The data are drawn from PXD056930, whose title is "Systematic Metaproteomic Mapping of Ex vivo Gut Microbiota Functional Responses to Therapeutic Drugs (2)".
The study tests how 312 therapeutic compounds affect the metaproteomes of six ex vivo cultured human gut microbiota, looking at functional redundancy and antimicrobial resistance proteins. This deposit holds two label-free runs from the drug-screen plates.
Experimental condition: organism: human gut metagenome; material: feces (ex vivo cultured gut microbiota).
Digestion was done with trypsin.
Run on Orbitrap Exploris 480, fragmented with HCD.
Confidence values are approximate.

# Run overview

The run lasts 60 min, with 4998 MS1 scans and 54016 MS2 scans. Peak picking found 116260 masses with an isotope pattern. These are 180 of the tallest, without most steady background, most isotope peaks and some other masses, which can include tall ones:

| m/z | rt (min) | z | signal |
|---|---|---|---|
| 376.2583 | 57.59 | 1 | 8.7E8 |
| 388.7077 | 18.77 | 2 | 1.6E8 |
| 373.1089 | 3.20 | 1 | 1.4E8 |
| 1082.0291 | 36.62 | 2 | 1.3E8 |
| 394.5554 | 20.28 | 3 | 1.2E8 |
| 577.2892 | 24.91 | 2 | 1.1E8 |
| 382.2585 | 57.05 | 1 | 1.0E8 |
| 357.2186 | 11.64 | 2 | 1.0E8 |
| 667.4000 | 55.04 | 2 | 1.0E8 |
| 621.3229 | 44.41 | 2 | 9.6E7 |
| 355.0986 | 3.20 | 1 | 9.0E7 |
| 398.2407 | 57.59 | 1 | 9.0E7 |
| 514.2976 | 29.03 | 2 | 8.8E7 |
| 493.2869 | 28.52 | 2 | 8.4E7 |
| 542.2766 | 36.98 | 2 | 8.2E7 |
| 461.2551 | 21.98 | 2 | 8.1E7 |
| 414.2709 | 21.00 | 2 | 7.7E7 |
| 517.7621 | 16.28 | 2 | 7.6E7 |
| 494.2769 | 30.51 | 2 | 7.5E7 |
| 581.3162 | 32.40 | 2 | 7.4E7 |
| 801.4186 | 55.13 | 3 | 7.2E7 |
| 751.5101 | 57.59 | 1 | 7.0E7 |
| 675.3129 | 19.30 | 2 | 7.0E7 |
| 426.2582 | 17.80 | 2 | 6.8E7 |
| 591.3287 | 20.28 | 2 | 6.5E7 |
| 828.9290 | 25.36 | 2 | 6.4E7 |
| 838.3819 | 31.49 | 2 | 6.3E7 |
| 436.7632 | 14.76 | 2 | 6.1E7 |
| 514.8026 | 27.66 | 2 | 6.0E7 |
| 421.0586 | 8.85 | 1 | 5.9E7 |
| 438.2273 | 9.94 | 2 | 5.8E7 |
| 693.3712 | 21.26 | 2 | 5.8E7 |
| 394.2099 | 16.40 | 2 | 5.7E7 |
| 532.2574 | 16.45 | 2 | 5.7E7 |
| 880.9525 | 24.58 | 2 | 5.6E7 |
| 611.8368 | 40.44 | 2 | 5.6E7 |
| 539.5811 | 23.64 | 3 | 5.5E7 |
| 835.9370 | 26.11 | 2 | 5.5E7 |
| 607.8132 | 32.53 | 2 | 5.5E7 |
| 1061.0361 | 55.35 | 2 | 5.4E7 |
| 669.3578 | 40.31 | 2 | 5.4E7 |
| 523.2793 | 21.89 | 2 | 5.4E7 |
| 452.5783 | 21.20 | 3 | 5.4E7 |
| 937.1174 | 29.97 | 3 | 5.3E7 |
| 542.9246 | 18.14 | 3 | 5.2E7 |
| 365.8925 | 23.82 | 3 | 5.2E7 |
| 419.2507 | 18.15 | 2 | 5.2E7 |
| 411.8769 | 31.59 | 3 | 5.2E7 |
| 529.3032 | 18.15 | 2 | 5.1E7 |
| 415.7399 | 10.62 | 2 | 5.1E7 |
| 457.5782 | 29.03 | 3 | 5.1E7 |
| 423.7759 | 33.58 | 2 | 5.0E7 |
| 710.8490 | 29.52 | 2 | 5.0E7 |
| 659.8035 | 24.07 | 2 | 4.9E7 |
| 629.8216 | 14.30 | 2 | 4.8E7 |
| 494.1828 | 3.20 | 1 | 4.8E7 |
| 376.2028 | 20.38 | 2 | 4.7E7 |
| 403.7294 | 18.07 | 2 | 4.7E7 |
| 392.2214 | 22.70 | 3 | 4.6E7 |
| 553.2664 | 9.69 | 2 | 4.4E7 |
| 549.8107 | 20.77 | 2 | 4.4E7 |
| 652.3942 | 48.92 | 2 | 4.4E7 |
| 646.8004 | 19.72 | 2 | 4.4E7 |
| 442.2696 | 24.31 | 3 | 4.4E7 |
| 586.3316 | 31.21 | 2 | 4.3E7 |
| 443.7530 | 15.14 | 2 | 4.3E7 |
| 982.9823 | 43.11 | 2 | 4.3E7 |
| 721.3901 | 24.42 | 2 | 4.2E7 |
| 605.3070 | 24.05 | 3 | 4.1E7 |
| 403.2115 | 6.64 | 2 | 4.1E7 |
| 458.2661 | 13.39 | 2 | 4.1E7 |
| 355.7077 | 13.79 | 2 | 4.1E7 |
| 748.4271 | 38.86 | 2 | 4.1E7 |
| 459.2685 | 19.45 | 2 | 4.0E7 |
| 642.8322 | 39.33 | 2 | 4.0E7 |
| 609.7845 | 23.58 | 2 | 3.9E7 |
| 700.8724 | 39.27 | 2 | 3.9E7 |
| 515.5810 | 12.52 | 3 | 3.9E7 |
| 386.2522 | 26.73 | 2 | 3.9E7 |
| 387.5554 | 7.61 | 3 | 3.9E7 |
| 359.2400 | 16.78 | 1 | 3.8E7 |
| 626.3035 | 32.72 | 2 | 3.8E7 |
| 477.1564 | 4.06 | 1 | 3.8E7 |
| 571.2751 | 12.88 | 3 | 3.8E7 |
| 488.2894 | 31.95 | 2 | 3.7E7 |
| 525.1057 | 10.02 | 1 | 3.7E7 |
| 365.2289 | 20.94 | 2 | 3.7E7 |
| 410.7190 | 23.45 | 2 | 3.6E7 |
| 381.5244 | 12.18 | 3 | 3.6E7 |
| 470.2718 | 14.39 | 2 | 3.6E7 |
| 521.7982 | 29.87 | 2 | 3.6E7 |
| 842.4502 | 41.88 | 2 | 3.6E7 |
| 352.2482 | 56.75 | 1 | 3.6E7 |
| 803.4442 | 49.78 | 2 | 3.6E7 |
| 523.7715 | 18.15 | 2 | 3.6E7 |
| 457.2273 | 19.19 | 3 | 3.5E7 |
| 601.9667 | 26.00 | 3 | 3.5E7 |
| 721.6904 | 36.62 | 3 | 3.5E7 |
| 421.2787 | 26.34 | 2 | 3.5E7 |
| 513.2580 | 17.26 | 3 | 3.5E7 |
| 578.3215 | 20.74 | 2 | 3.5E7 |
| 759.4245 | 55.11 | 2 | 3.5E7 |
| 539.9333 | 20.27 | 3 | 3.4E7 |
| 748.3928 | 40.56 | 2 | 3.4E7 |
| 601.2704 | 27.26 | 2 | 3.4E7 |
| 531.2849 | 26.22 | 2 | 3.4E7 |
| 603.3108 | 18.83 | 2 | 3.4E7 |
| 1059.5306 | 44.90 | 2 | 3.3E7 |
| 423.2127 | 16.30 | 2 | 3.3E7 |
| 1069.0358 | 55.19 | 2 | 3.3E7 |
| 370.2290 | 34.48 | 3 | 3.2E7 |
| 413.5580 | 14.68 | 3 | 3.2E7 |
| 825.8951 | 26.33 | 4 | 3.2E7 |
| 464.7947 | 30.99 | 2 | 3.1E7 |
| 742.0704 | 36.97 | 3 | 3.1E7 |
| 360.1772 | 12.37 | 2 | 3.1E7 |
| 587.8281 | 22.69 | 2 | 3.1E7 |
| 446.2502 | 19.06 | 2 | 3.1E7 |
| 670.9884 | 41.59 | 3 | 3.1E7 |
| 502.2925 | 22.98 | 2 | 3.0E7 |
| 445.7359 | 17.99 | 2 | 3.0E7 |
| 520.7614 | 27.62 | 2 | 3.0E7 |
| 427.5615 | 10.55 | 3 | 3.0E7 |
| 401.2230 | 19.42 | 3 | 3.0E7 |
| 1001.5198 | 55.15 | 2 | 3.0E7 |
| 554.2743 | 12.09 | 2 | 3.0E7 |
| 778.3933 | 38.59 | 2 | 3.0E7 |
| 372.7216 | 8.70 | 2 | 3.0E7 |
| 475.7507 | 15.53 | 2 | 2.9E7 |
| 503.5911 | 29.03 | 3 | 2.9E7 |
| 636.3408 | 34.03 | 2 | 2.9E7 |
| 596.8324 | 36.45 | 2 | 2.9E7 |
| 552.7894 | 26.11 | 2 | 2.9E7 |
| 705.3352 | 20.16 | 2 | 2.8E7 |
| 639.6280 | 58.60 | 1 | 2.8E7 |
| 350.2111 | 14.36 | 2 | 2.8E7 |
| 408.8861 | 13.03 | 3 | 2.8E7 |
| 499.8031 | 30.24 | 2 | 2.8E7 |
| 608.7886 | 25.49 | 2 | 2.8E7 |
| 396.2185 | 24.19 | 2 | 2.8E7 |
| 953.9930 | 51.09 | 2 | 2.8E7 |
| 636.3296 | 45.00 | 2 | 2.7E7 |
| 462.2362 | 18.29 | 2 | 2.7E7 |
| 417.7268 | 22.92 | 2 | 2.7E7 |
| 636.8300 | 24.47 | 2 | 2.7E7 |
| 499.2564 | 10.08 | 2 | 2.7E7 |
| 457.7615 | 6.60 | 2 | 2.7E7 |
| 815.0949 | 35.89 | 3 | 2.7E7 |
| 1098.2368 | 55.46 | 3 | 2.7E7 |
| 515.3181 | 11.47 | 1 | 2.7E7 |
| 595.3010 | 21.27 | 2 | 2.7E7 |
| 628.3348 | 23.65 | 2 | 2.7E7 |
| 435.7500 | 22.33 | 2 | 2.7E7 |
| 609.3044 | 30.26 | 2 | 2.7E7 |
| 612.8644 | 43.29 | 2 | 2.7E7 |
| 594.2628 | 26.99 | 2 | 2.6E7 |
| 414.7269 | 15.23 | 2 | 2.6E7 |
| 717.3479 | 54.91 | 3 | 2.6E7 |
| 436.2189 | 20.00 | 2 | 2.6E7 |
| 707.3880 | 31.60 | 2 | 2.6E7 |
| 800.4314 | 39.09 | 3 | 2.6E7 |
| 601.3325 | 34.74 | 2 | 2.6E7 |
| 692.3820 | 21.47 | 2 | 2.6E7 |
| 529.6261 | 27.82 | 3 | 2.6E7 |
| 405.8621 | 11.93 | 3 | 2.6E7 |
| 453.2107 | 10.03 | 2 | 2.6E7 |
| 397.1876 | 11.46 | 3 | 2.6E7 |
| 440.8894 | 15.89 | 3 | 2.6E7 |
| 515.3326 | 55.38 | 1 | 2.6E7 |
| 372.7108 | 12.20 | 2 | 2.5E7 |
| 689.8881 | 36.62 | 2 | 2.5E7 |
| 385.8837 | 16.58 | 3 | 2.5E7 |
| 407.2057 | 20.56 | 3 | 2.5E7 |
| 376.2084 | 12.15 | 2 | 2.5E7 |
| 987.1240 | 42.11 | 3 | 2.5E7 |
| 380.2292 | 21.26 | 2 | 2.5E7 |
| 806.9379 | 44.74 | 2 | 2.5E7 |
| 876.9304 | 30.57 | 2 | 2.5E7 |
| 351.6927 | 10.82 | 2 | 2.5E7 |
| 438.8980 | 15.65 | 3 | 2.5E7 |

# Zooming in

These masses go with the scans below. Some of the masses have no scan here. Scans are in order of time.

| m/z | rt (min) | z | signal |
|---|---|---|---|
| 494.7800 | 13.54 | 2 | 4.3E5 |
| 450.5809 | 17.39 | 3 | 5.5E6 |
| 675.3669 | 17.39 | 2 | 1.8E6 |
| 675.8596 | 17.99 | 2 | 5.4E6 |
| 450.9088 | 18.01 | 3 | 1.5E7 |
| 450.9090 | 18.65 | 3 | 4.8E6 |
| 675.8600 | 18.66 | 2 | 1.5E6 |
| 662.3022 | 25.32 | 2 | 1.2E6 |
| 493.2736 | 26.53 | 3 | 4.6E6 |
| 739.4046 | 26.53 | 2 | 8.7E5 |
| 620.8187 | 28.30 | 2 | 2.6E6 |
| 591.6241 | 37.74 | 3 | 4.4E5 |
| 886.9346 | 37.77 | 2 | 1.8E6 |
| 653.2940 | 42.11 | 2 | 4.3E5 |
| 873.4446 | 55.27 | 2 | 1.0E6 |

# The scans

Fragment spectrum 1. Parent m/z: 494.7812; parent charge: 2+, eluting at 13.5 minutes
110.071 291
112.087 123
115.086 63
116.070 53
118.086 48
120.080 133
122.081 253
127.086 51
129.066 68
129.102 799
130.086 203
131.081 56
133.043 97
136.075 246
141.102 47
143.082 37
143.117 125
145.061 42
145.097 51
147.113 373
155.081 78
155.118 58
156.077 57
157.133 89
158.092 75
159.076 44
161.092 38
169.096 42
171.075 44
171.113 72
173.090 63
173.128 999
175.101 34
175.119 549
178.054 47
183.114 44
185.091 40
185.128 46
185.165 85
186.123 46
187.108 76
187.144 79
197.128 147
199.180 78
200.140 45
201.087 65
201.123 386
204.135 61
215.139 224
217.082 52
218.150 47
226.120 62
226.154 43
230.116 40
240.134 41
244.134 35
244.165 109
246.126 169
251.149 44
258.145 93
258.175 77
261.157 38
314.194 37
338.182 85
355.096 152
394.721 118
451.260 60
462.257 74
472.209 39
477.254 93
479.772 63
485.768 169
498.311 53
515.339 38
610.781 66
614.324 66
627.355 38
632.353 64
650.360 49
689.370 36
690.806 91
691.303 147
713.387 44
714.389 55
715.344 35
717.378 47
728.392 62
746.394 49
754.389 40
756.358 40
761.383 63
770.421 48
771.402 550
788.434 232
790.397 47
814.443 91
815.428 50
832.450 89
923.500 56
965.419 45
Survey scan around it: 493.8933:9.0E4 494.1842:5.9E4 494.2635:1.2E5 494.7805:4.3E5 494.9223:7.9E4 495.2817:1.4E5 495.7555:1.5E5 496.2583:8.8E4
Match: SIGVRNTNK
Estimated confidence: 0.85
Next best: anything else, probability 0.15
Annotated peaks: 112.087 -> imm. R-NH3; 129.102 -> y1-H2O; 130.086 -> y1-NH3; 147.113 -> y1; 173.128 -> a2; 183.114 -> b2-H2O; 201.123 -> b2; 230.116 -> y4-NH3²⁺; 240.134 -> b3-H2O; 258.145 -> b3; 261.157 -> y2; 394.721 -> y7²⁺; 451.260 -> y8²⁺; 485.768 -> precursor-H2O²⁺; 627.355 -> b6; 632.353 -> y5; 714.389 -> y6-NH3; 728.392 -> b7; 770.421 -> y7-H2O; 771.402 -> y7-NH3; 788.434 -> y7

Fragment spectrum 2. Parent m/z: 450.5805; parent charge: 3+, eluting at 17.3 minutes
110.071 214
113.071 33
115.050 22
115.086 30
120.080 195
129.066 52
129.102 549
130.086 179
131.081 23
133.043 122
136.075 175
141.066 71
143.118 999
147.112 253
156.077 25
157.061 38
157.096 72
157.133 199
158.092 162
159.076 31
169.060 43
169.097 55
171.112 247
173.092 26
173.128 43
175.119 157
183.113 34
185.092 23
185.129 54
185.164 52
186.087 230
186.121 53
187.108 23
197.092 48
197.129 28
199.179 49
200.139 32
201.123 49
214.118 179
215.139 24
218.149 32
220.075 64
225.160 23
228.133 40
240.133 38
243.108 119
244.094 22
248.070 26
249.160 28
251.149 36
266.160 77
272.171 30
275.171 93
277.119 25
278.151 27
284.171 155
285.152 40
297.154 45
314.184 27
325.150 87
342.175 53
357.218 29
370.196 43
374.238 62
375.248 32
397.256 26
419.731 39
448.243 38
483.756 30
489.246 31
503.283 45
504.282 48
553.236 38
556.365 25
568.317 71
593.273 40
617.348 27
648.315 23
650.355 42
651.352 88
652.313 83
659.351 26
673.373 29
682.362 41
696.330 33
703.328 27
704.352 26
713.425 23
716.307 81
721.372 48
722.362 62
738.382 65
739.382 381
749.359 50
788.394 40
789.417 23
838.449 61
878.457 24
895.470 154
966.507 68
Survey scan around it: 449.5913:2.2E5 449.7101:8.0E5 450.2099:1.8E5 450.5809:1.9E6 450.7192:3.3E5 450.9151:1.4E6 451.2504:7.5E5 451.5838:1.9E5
Match: GIVNAGVGNGNIHK
Estimated confidence: 0.99
Annotated peaks: 110.071 -> imm. H; 129.102 -> y1-H2O; 130.086 -> y1-NH3; 143.118 -> a2; 147.112 -> y1; 171.112 -> b2; 214.118 -> internal GVG; 228.133 -> internal AGV; 243.108 -> internal NAG; 266.160 -> y2-H2O; 284.171 -> y2; 285.152 -> internal VNA; 342.175 -> internal VNAG; 370.196 -> y7²⁺; 397.256 -> y3; 419.731 -> y8²⁺; 448.243 -> y9²⁺; 483.756 -> y10²⁺; 568.317 -> y5; 650.355 -> b8-H2O; 651.352 -> b8-NH3; 682.362 -> y6; 722.362 -> y7-NH3; 739.382 -> y7; 838.449 -> y8; 878.457 -> y9-NH3; 895.470 -> y9; 966.507 -> y10

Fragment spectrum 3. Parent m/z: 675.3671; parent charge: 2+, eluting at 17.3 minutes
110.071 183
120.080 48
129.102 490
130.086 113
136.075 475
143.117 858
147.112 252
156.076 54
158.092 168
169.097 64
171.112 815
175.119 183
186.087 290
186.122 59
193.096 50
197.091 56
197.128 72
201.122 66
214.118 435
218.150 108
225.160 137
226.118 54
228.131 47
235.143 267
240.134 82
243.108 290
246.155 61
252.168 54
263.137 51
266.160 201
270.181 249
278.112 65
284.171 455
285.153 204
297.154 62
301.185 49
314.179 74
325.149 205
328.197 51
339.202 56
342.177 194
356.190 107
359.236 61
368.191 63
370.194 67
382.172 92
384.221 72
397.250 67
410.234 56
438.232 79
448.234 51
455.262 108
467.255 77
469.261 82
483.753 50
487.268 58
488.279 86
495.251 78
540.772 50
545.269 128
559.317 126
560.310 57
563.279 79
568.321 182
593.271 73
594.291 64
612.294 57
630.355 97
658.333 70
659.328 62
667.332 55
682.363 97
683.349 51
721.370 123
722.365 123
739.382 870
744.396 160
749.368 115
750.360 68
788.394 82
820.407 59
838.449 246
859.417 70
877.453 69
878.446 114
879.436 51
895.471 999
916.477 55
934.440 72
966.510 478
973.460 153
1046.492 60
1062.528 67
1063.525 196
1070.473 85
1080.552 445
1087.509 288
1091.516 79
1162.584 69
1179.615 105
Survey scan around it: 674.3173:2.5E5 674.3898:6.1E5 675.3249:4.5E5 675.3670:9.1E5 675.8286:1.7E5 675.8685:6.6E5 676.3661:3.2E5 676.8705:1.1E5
Same neutral mass as scan 2, in a different charge state and at about the same time. Recurring here: scan 2's y6, y7, y7²⁺, y8, y9, y9²⁺, y10 and y10²⁺.
Match: GIVNAGVGNGNIHK
Estimated confidence: 0.99
Annotated peaks: 110.071 -> imm. H; 129.102 -> y1-H2O; 130.086 -> y1-NH3; 143.117 -> a2; 147.112 -> y1; 158.092 -> internal NA-CO; 171.112 -> b2; 186.087 -> internal NA; 186.122 -> internal VN-CO; 214.118 -> internal VN; 243.108 -> internal NAG; 252.168 -> b3-H2O; 266.160 -> y2-H2O; 270.181 -> b3; 284.171 -> y2; 285.153 -> internal VNA; 342.177 -> internal VNAG; 370.194 -> y7²⁺; 384.221 -> b4; 397.250 -> y3; 438.232 -> b5-NH3; 448.234 -> y9²⁺; 455.262 -> b5; 483.753 -> y10²⁺; 495.251 -> b6-NH3; 540.772 -> y11²⁺; 568.321 -> y5; 682.363 -> y6; 722.365 -> y7-NH3; 739.382 -> y7; 838.449 -> y8; 878.446 -> y9-NH3; 895.471 -> y9; 966.510 -> y10; 1063.525 -> y11-NH3; 1080.552 -> y11; 1162.584 -> y12-NH3; 1179.615 -> y12

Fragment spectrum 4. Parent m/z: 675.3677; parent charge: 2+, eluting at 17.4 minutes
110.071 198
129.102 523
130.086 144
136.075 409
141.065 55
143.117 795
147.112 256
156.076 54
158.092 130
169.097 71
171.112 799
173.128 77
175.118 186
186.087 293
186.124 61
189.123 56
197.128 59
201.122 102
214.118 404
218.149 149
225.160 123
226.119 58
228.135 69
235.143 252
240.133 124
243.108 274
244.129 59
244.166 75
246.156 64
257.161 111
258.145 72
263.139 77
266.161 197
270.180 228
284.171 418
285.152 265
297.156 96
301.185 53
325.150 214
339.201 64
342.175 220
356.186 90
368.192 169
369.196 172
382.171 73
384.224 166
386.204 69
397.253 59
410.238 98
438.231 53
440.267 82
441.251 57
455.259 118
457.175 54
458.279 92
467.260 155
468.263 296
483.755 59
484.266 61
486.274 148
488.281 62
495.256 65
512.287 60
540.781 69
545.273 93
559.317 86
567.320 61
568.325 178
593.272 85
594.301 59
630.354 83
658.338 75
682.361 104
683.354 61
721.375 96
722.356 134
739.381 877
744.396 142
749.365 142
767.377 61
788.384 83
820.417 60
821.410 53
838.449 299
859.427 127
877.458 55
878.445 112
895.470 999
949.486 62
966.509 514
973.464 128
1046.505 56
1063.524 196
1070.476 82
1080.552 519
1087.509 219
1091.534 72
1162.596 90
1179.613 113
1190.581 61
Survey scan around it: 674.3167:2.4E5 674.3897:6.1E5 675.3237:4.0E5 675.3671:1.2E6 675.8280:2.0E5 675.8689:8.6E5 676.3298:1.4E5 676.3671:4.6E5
The same neutral mass as scan 2, in a different charge state and at about the same time. Recurring here: scan 2's y2, y3, y6, y7, y8, y9, y10 and y10²⁺.
Match: GIVNAGVGNGNIHK
Estimated confidence: 0.99
Annotated peaks: 110.071 -> imm. H; 129.102 -> y1-H2O; 130.086 -> y1-NH3; 143.117 -> a2; 147.112 -> y1; 158.092 -> internal NA-CO; 171.112 -> b2; 186.087 -> internal NA; 186.124 -> internal VN-CO; 214.118 -> internal VN; 228.135 -> internal NI; 243.108 -> internal NAG; 266.161 -> y2-H2O; 270.180 -> b3; 284.171 -> y2; 285.152 -> internal VNA; 342.175 -> internal VNAG; 384.224 -> b4; 397.253 -> y3; 438.231 -> b5-NH3; 455.259 -> b5; 483.755 -> y10²⁺; 495.256 -> b6-NH3; 512.287 -> b6; 540.781 -> y11²⁺; 682.361 -> y6; 722.356 -> y7-NH3; 739.381 -> y7; 838.449 -> y8; 878.445 -> y9-NH3; 895.470 -> y9; 949.486 -> y10-NH3; 966.509 -> y10; 1063.524 -> y11-NH3; 1080.552 -> y11; 1162.596 -> y12-NH3; 1179.613 -> y12

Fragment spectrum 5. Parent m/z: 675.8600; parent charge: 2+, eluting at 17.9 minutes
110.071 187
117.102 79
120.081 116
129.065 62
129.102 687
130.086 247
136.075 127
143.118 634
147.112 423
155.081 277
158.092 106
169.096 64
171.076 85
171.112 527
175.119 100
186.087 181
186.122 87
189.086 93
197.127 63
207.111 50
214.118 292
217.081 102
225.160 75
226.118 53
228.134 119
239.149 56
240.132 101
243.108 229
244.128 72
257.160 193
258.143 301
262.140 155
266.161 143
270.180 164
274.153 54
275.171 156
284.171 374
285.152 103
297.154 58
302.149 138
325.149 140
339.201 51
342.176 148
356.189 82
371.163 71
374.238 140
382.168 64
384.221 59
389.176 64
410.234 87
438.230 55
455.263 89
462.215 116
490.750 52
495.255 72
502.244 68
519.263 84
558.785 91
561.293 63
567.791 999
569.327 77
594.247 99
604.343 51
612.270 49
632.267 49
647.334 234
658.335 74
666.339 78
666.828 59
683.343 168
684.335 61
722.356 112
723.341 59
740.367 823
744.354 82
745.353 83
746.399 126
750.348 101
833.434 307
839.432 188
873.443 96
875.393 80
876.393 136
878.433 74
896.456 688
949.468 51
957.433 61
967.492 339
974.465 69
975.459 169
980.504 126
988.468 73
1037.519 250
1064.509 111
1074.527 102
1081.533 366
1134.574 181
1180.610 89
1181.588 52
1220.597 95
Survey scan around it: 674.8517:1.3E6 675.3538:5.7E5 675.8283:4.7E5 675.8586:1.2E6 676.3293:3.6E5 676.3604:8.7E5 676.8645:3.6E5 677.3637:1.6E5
Against scan 4, this peptide measures about 0.98 Da heavier. Recurring here: scan 4's b2, b3, b4, b5, y1 and y2. Shifted by that mass: that scan's y6 to 683.343, y7 to 740.367, y8 to 839.432, y9 to 896.456, y10 to 967.492.
Match: GIVNAGVGN[Deamidated]GNIHK
Estimated confidence: 0.80
Next best: GIVNAGVGNGN[Deamidated]IHK, probability 0.15
Too few site-determining ions to place the modification firmly.
Annotated peaks for the first candidate: 110.071 -> imm. H; 129.102 -> y1-H2O; 130.086 -> y1-NH3; 143.118 -> a2; 147.112 -> y1; 171.112 -> b2; 214.118 -> internal GVG; 228.134 -> internal AGV; 243.108 -> internal NAG; 266.161 -> y2-H2O; 270.180 -> b3; 284.171 -> y2; 342.176 -> internal VNAG; 384.221 -> b4; 438.230 -> b5-NH3; 455.263 -> b5; 495.255 -> b6-NH3; 683.343 -> y6; 723.341 -> y7-NH3; 740.367 -> y7; 839.432 -> y8; 896.456 -> y9; 967.492 -> y10; 1064.509 -> y11-NH3; 1081.533 -> y11; 1180.610 -> y12

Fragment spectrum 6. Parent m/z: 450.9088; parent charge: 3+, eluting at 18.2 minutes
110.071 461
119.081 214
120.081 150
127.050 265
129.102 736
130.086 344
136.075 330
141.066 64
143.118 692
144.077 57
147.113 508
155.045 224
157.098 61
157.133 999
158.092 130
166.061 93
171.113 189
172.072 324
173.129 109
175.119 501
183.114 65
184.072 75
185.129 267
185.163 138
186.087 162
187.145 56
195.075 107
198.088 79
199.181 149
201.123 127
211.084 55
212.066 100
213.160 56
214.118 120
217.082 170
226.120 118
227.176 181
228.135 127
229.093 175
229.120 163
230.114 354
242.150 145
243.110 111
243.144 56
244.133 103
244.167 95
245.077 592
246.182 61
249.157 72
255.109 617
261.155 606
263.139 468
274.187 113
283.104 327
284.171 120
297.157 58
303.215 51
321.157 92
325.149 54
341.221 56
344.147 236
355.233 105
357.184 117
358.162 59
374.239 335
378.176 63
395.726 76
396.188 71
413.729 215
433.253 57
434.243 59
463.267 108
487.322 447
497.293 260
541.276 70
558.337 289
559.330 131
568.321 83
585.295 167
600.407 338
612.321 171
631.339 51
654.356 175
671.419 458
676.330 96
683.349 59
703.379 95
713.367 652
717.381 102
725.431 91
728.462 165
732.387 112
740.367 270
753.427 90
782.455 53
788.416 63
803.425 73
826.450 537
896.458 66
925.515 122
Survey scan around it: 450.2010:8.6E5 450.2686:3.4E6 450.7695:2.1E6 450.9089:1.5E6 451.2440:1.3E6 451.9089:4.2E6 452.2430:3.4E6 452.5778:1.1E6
Relative to scan 4, this peptide measures about 0.98 Da heavier. The peaks in common include that scan's b2, y1 and y2. Moved by the same mass, divided by the ion's charge: scan 4's y6 to 683.349, y7 to 740.367, y9 to 896.458, y11²⁺ to 541.276.
Match: GIVNAGVGN[Deamidated]GNIHK
Estimated confidence: 0.85
Next best: anything else, probability 0.15
Annotated peaks: 110.071 -> imm. H; 129.102 -> y1-H2O; 130.086 -> y1-NH3; 143.118 -> a2; 147.113 -> y1; 171.113 -> b2; 284.171 -> y2; 541.276 -> y11²⁺; 568.321 -> y5; 683.349 -> y6; 740.367 -> y7; 896.458 -> y9

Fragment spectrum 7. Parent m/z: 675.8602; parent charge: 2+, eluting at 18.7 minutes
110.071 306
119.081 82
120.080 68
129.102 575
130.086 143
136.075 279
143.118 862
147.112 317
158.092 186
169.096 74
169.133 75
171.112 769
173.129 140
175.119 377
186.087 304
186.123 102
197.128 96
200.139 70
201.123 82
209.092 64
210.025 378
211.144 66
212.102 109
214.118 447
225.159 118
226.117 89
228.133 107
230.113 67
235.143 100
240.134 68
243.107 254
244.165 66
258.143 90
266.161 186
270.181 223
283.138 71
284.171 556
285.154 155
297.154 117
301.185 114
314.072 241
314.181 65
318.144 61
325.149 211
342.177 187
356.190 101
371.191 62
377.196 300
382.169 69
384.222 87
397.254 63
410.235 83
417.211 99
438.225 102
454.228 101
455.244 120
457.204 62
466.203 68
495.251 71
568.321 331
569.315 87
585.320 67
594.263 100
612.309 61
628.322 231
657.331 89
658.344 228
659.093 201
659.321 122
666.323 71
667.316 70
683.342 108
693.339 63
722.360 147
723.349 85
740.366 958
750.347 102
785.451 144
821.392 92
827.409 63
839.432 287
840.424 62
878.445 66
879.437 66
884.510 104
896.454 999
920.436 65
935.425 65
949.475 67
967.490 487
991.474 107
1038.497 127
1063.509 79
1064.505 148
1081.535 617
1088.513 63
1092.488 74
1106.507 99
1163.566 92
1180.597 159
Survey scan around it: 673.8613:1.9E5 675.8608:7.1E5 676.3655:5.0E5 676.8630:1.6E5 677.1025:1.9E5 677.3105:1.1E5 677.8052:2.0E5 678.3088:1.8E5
The same neutral mass as scan 6, at another charge and at about the same time. Shared peaks include that scan's b2, y1, y2, y5, y6, y7 and y9.
Match: GIVNAGVGN[Deamidated]GNIHK
Estimated confidence: 0.98
Annotated peaks: 110.071 -> imm. H; 129.102 -> y1-H2O; 130.086 -> y1-NH3; 143.118 -> a2; 147.112 -> y1; 158.092 -> internal NA-CO; 171.112 -> b2; 186.087 -> internal NA; 186.123 -> internal VN-CO; 200.139 -> internal NI-CO; 214.118 -> internal VN; 228.133 -> internal NI; 243.107 -> internal NAG; 266.161 -> y2-H2O; 270.181 -> b3; 284.171 -> y2; 285.154 -> internal VNA; 342.177 -> internal VNAG; 384.222 -> b4; 397.254 -> y3; 495.251 -> b6-NH3; 568.321 -> y5; 666.323 -> y6-NH3; 683.342 -> y6; 723.349 -> y7-NH3; 740.366 -> y7; 839.432 -> y8; 840.424 -> b10; 879.437 -> y9-NH3; 896.454 -> y9; 967.490 -> y10; 1064.505 -> y11-NH3; 1081.535 -> y11; 1163.566 -> y12-NH3; 1180.597 -> y12

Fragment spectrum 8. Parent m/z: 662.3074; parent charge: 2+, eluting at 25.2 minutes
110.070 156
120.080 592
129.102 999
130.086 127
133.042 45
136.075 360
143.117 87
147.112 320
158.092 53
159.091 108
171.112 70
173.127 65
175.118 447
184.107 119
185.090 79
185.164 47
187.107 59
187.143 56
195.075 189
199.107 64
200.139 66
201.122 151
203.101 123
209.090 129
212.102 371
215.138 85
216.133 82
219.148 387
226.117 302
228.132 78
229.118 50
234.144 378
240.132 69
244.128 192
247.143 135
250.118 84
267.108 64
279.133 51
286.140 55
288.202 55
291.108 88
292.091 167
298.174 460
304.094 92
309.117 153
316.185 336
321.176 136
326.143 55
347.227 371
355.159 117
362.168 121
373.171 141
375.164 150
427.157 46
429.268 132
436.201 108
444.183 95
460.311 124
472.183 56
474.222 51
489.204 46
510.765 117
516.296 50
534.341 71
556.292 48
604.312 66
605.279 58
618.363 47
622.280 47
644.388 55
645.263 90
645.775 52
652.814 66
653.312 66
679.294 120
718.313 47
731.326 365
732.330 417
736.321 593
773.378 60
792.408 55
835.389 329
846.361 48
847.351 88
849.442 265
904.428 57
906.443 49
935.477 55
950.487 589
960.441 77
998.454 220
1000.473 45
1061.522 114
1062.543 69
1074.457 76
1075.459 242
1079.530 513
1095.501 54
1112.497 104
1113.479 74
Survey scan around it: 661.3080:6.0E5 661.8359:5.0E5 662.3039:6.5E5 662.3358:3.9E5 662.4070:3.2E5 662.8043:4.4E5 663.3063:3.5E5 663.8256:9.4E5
Match: NPNYVGGWDSSK
Estimated confidence: 0.90
Annotated peaks: 129.102 -> y1-H2O; 130.086 -> y1-NH3; 136.075 -> imm. Y; 147.112 -> y1; 159.091 -> imm. W; 184.107 -> a2; 195.075 -> b2-NH3; 212.102 -> b2; 216.133 -> y2-H2O; 234.144 -> y2; 309.117 -> b3-NH3; 321.176 -> y3; 326.143 -> b3; 375.164 -> internal PNY; 436.201 -> y4; 472.183 -> b4-NH3; 489.204 -> b4; 605.279 -> y11²⁺; 622.280 -> y5; 679.294 -> y6; 718.313 -> y7-H2O; 736.321 -> y7; 835.389 -> y8; 998.454 -> y9; 1112.497 -> y10
Likely co-fragmented peptide: DKETGEEFVIR [z=2] - 175.118 -> y1; 244.128 -> b2; 288.202 -> y2; 373.171 -> b3; 534.341 -> y4; 849.442 -> y7; 950.487 -> y8; 1079.530 -> y9

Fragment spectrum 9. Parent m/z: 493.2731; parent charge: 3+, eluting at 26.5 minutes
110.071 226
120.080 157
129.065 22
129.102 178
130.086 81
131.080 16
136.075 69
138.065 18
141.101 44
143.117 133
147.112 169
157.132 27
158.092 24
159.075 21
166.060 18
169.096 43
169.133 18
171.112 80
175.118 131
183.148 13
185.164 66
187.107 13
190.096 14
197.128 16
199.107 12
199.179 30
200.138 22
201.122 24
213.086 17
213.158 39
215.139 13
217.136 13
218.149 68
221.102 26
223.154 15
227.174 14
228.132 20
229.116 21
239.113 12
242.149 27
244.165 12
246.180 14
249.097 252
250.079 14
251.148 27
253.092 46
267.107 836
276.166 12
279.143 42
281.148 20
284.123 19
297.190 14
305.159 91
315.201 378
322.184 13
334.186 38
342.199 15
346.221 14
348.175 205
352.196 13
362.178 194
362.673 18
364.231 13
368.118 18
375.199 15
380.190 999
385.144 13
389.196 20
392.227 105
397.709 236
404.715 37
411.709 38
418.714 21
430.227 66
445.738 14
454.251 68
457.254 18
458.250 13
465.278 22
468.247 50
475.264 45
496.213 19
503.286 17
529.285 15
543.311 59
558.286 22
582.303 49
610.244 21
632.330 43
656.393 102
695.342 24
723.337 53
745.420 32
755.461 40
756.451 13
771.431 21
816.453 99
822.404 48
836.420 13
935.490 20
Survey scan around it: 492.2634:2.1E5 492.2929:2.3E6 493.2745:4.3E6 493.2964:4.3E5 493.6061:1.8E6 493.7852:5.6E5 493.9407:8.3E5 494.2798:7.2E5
Match: HDDKGGLVLIDPAK
Estimated confidence: 0.99
Annotated peaks: 110.071 -> imm. H; 129.102 -> y1-H2O; 130.086 -> y1-NH3; 147.112 -> y1; 200.138 -> y2-H2O; 201.122 -> y2-NH3; 218.149 -> y2; 228.132 -> internal GGL; 253.092 -> b2; 284.123 -> internal DPA; 297.190 -> y3-H2O; 315.201 -> y3; 342.199 -> internal LID; 368.118 -> b3; 411.709 -> b8²⁺; 430.227 -> y4; 468.247 -> b9²⁺; 496.213 -> b4; 543.311 -> y5; 582.303 -> b11²⁺; 656.393 -> y6; 695.342 -> a7; 723.337 -> b7; 755.461 -> y7; 822.404 -> b8; 935.490 -> b9

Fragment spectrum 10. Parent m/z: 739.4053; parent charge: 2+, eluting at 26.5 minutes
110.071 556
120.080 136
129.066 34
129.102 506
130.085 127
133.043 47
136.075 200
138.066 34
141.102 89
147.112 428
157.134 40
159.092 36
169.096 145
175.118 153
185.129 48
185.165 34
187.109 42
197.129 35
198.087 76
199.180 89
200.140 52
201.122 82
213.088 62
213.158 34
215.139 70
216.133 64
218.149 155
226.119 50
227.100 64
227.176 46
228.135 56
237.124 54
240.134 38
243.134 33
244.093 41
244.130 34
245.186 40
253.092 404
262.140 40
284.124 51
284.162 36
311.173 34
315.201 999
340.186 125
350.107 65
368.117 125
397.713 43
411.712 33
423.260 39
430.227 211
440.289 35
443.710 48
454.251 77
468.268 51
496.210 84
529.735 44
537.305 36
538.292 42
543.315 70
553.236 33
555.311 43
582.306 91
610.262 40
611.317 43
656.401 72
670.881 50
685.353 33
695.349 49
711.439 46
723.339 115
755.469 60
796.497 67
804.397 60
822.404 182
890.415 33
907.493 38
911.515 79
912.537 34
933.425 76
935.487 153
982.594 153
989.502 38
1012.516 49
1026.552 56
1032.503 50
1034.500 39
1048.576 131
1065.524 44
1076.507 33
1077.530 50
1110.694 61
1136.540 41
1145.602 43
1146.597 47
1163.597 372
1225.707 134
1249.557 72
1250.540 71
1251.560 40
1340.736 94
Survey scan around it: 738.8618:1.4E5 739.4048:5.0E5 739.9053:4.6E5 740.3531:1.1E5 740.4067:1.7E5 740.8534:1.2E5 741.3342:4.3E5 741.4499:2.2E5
Same neutral mass as scan 9, at another charge and at about the same time. The peaks in common include scan 9's b11²⁺, y1, y2, y3, y4, y5, y6 and y7.
Match: HDDKGGLVLIDPAK
Estimated confidence: 0.99
Annotated peaks: 110.071 -> imm. H; 129.102 -> y1-H2O; 130.085 -> y1-NH3; 141.102 -> internal PA-CO; 147.112 -> y1; 169.096 -> internal PA; 185.165 -> internal LV-CO; 199.180 -> internal LI-CO; 200.140 -> y2-H2O; 201.122 -> y2-NH3; 213.088 -> internal DP; 213.158 -> internal LV; 216.133 -> internal DK-CO; 218.149 -> y2; 227.176 -> internal LI; 228.135 -> internal GGL; 244.130 -> internal DK; 253.092 -> b2; 284.124 -> internal DPA; 315.201 -> y3; 350.107 -> b3-H2O; 368.117 -> b3; 411.712 -> b8²⁺; 430.227 -> y4; 496.210 -> b4; 543.315 -> y5; 553.236 -> b5; 582.306 -> b11²⁺; 610.262 -> b6; 656.401 -> y6; 670.881 -> y13²⁺; 695.349 -> a7; 723.339 -> b7; 755.469 -> y7; 804.397 -> b8-H2O; 822.404 -> b8; 907.493 -> a9; 935.487 -> b9; 982.594 -> y10; 1048.576 -> b10; 1110.694 -> y11; 1145.602 -> b11-H2O; 1146.597 -> b11-NH3; 1163.597 -> b11; 1225.707 -> y12; 1340.736 -> y13

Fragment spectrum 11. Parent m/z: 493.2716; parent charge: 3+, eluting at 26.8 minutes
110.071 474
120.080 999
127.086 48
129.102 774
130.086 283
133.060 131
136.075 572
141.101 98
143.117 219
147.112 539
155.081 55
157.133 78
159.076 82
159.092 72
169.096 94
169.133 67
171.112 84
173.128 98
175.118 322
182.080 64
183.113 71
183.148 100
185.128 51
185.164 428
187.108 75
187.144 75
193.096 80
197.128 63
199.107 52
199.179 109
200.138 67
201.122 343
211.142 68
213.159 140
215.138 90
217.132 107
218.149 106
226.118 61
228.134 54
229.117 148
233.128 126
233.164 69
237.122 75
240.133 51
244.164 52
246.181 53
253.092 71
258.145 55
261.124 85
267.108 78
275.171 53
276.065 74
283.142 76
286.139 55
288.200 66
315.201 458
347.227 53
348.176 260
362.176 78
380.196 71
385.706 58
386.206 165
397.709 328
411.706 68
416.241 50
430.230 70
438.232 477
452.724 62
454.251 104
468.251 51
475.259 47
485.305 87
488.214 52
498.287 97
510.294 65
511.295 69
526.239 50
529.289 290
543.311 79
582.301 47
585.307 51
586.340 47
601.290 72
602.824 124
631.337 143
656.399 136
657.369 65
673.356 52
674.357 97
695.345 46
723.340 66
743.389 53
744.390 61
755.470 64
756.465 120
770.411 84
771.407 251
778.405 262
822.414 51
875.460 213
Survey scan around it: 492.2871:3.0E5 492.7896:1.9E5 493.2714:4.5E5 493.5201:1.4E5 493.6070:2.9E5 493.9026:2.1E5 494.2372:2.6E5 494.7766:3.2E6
The same neutral mass as scan 10, at another charge and at about the same time. Shared peaks include that scan's b11²⁺, y1, y2, y3, y4, y5, y6 and y7.
Match: HDDKGGLVLIDPAK
Estimated confidence: 0.99
Annotated peaks: 110.071 -> imm. H; 129.102 -> y1-H2O; 130.086 -> y1-NH3; 147.112 -> y1; 200.138 -> y2-H2O; 201.122 -> y2-NH3; 218.149 -> y2; 228.134 -> internal GGL; 253.092 -> b2; 315.201 -> y3; 362.176 -> b7²⁺; 411.706 -> b8²⁺; 430.230 -> y4; 468.251 -> b9²⁺; 543.311 -> y5; 582.301 -> b11²⁺; 656.399 -> y6; 695.345 -> a7; 723.340 -> b7; 755.470 -> y7; 822.414 -> b8

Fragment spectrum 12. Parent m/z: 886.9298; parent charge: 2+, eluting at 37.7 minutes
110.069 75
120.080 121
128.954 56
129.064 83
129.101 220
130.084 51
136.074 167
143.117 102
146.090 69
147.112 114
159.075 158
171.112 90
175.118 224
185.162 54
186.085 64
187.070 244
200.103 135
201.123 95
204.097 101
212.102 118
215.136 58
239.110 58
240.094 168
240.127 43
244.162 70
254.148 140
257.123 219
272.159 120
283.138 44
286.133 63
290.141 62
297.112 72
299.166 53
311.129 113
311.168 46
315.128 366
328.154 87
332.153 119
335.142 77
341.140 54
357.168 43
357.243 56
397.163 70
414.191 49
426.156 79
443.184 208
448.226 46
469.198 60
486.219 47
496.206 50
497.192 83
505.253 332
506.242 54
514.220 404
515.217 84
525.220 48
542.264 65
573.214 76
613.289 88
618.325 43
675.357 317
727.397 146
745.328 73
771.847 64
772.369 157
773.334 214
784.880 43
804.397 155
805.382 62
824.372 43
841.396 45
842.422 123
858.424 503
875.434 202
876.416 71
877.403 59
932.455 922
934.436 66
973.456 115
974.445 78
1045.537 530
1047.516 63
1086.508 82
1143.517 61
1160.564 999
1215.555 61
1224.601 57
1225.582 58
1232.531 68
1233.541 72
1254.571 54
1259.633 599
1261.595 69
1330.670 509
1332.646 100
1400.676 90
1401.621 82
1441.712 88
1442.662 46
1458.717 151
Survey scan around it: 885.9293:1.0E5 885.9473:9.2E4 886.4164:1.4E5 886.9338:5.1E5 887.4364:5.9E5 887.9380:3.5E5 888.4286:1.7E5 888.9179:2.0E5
Match: DAQQAVDLGAEGIGLC[Carbamidomethyl]R
Estimated confidence: 0.99
Annotated peaks: 129.064 -> internal GA; 143.117 -> internal AV-CO; 159.075 -> a2; 171.112 -> internal AV; 175.118 -> y1; 187.070 -> b2; 200.103 -> internal AQ; 257.123 -> internal QQ; 315.128 -> b3; 426.156 -> b4-NH3; 443.184 -> b4; 448.226 -> y3; 496.206 -> b5-H2O; 497.192 -> b5-NH3; 505.253 -> y4; 514.220 -> b5; 613.289 -> b6; 675.357 -> y6; 804.397 -> y7; 824.372 -> b8-NH3; 841.396 -> b8; 875.434 -> y8; 932.455 -> y9; 1045.537 -> y10; 1160.564 -> y11; 1259.633 -> y12; 1330.670 -> y13; 1441.712 -> y14-NH3; 1458.717 -> y14

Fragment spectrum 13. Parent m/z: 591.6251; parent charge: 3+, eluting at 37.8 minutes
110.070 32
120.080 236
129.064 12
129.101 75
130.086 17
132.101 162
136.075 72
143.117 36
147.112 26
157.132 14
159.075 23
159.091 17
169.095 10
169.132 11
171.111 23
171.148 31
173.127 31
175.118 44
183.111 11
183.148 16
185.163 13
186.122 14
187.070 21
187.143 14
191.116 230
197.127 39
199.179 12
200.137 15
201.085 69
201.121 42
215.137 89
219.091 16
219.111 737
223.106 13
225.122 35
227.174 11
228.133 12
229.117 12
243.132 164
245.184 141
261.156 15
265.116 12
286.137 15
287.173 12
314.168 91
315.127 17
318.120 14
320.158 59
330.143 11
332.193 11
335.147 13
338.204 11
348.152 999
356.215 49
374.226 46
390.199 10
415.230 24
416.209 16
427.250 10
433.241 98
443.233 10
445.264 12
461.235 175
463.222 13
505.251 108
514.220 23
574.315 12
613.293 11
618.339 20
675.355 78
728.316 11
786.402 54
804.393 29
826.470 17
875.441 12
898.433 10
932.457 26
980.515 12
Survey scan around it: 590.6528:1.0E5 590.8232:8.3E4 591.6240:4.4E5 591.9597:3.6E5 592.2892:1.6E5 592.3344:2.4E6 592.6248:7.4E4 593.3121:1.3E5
The same neutral mass as scan 12, in a different charge state and at about the same time. The peaks in common include scan 12's b5, b6, y1, y4, y6, y7, y8 and y9.
Match: DAQQAVDLGAEGIGLC[Carbamidomethyl]R
Estimated confidence: 0.90
Annotated peaks: 159.075 -> a2; 175.118 -> y1; 187.070 -> b2; 315.127 -> b3; 318.120 -> y2-NH3; 335.147 -> y2; 505.251 -> y4; 514.220 -> b5; 613.293 -> b6; 618.339 -> y5; 675.355 -> y6; 728.316 -> b7; 804.393 -> y7; 875.441 -> y8; 932.457 -> y9

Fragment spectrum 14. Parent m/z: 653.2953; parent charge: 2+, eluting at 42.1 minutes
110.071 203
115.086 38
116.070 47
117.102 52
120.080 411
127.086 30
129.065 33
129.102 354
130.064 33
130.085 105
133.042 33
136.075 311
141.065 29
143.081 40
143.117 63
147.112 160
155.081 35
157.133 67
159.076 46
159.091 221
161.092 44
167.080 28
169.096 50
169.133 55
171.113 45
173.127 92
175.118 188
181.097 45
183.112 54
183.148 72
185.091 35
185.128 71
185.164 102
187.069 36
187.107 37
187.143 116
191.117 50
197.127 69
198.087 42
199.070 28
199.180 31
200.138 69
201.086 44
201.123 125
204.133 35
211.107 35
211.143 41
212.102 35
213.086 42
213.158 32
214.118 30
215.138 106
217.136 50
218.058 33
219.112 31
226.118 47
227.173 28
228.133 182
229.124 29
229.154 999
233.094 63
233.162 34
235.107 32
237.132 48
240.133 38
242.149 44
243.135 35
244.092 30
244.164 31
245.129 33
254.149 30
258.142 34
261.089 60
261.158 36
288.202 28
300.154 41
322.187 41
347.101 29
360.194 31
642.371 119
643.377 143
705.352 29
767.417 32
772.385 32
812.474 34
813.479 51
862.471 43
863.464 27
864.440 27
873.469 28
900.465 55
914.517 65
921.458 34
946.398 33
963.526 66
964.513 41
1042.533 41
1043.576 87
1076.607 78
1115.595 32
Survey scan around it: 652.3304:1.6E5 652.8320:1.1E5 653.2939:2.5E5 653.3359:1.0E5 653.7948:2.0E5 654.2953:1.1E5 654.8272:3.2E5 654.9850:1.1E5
Match: none found

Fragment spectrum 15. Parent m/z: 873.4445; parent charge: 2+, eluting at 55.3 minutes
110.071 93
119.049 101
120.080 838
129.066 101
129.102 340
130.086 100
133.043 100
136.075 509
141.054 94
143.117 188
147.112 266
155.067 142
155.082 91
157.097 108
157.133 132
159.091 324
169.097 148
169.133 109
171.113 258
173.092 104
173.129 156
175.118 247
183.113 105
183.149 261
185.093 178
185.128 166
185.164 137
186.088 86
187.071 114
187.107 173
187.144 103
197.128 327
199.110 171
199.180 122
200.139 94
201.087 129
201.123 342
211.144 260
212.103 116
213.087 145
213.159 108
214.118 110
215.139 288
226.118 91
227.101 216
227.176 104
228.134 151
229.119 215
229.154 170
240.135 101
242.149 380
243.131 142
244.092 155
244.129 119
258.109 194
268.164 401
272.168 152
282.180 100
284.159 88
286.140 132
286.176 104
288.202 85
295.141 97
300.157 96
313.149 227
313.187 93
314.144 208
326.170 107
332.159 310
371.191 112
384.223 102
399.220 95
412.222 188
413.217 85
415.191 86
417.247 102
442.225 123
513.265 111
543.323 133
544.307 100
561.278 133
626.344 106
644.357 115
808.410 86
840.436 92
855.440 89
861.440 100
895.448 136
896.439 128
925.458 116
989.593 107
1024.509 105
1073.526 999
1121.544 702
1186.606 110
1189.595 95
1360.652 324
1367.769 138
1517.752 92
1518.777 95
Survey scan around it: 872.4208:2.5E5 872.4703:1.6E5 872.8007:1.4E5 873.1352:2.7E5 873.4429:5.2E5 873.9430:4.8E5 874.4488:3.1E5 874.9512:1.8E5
Match: VEPSFIPDVVDEMLR
Estimated confidence: 0.99
Annotated peaks: 120.080 -> imm. F; 175.118 -> y1; 201.123 -> a2; 229.119 -> b2; 288.202 -> y2; 326.170 -> b3; 861.440 -> y7; 1073.526 -> y9; 1186.606 -> y10; 1517.752 -> y13

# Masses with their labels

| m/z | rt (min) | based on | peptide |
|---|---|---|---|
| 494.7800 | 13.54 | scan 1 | SIGVRNTNK |
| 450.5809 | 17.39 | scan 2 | GIVNAGVGNGNIHK |
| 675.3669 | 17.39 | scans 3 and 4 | GIVNAGVGNGNIHK |
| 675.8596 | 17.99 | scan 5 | GIVNAGVGN[Deamidated]GNIHK (site uncertain) |
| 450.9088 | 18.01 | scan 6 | GIVNAGVGN[Deamidated]GNIHK |
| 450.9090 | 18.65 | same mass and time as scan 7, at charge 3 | GIVNAGVGN[Deamidated]GNIHK |
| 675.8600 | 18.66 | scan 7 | GIVNAGVGN[Deamidated]GNIHK |
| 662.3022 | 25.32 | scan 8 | NPNYVGGWDSSK |
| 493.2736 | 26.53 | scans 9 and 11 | HDDKGGLVLIDPAK |
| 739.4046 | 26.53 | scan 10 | HDDKGGLVLIDPAK |
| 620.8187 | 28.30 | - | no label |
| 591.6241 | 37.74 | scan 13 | DAQQAVDLGAEGIGLC[Carbamidomethyl]R |
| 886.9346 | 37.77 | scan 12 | DAQQAVDLGAEGIGLC[Carbamidomethyl]R |
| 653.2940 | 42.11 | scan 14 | no label |
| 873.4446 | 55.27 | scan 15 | VEPSFIPDVVDEMLR |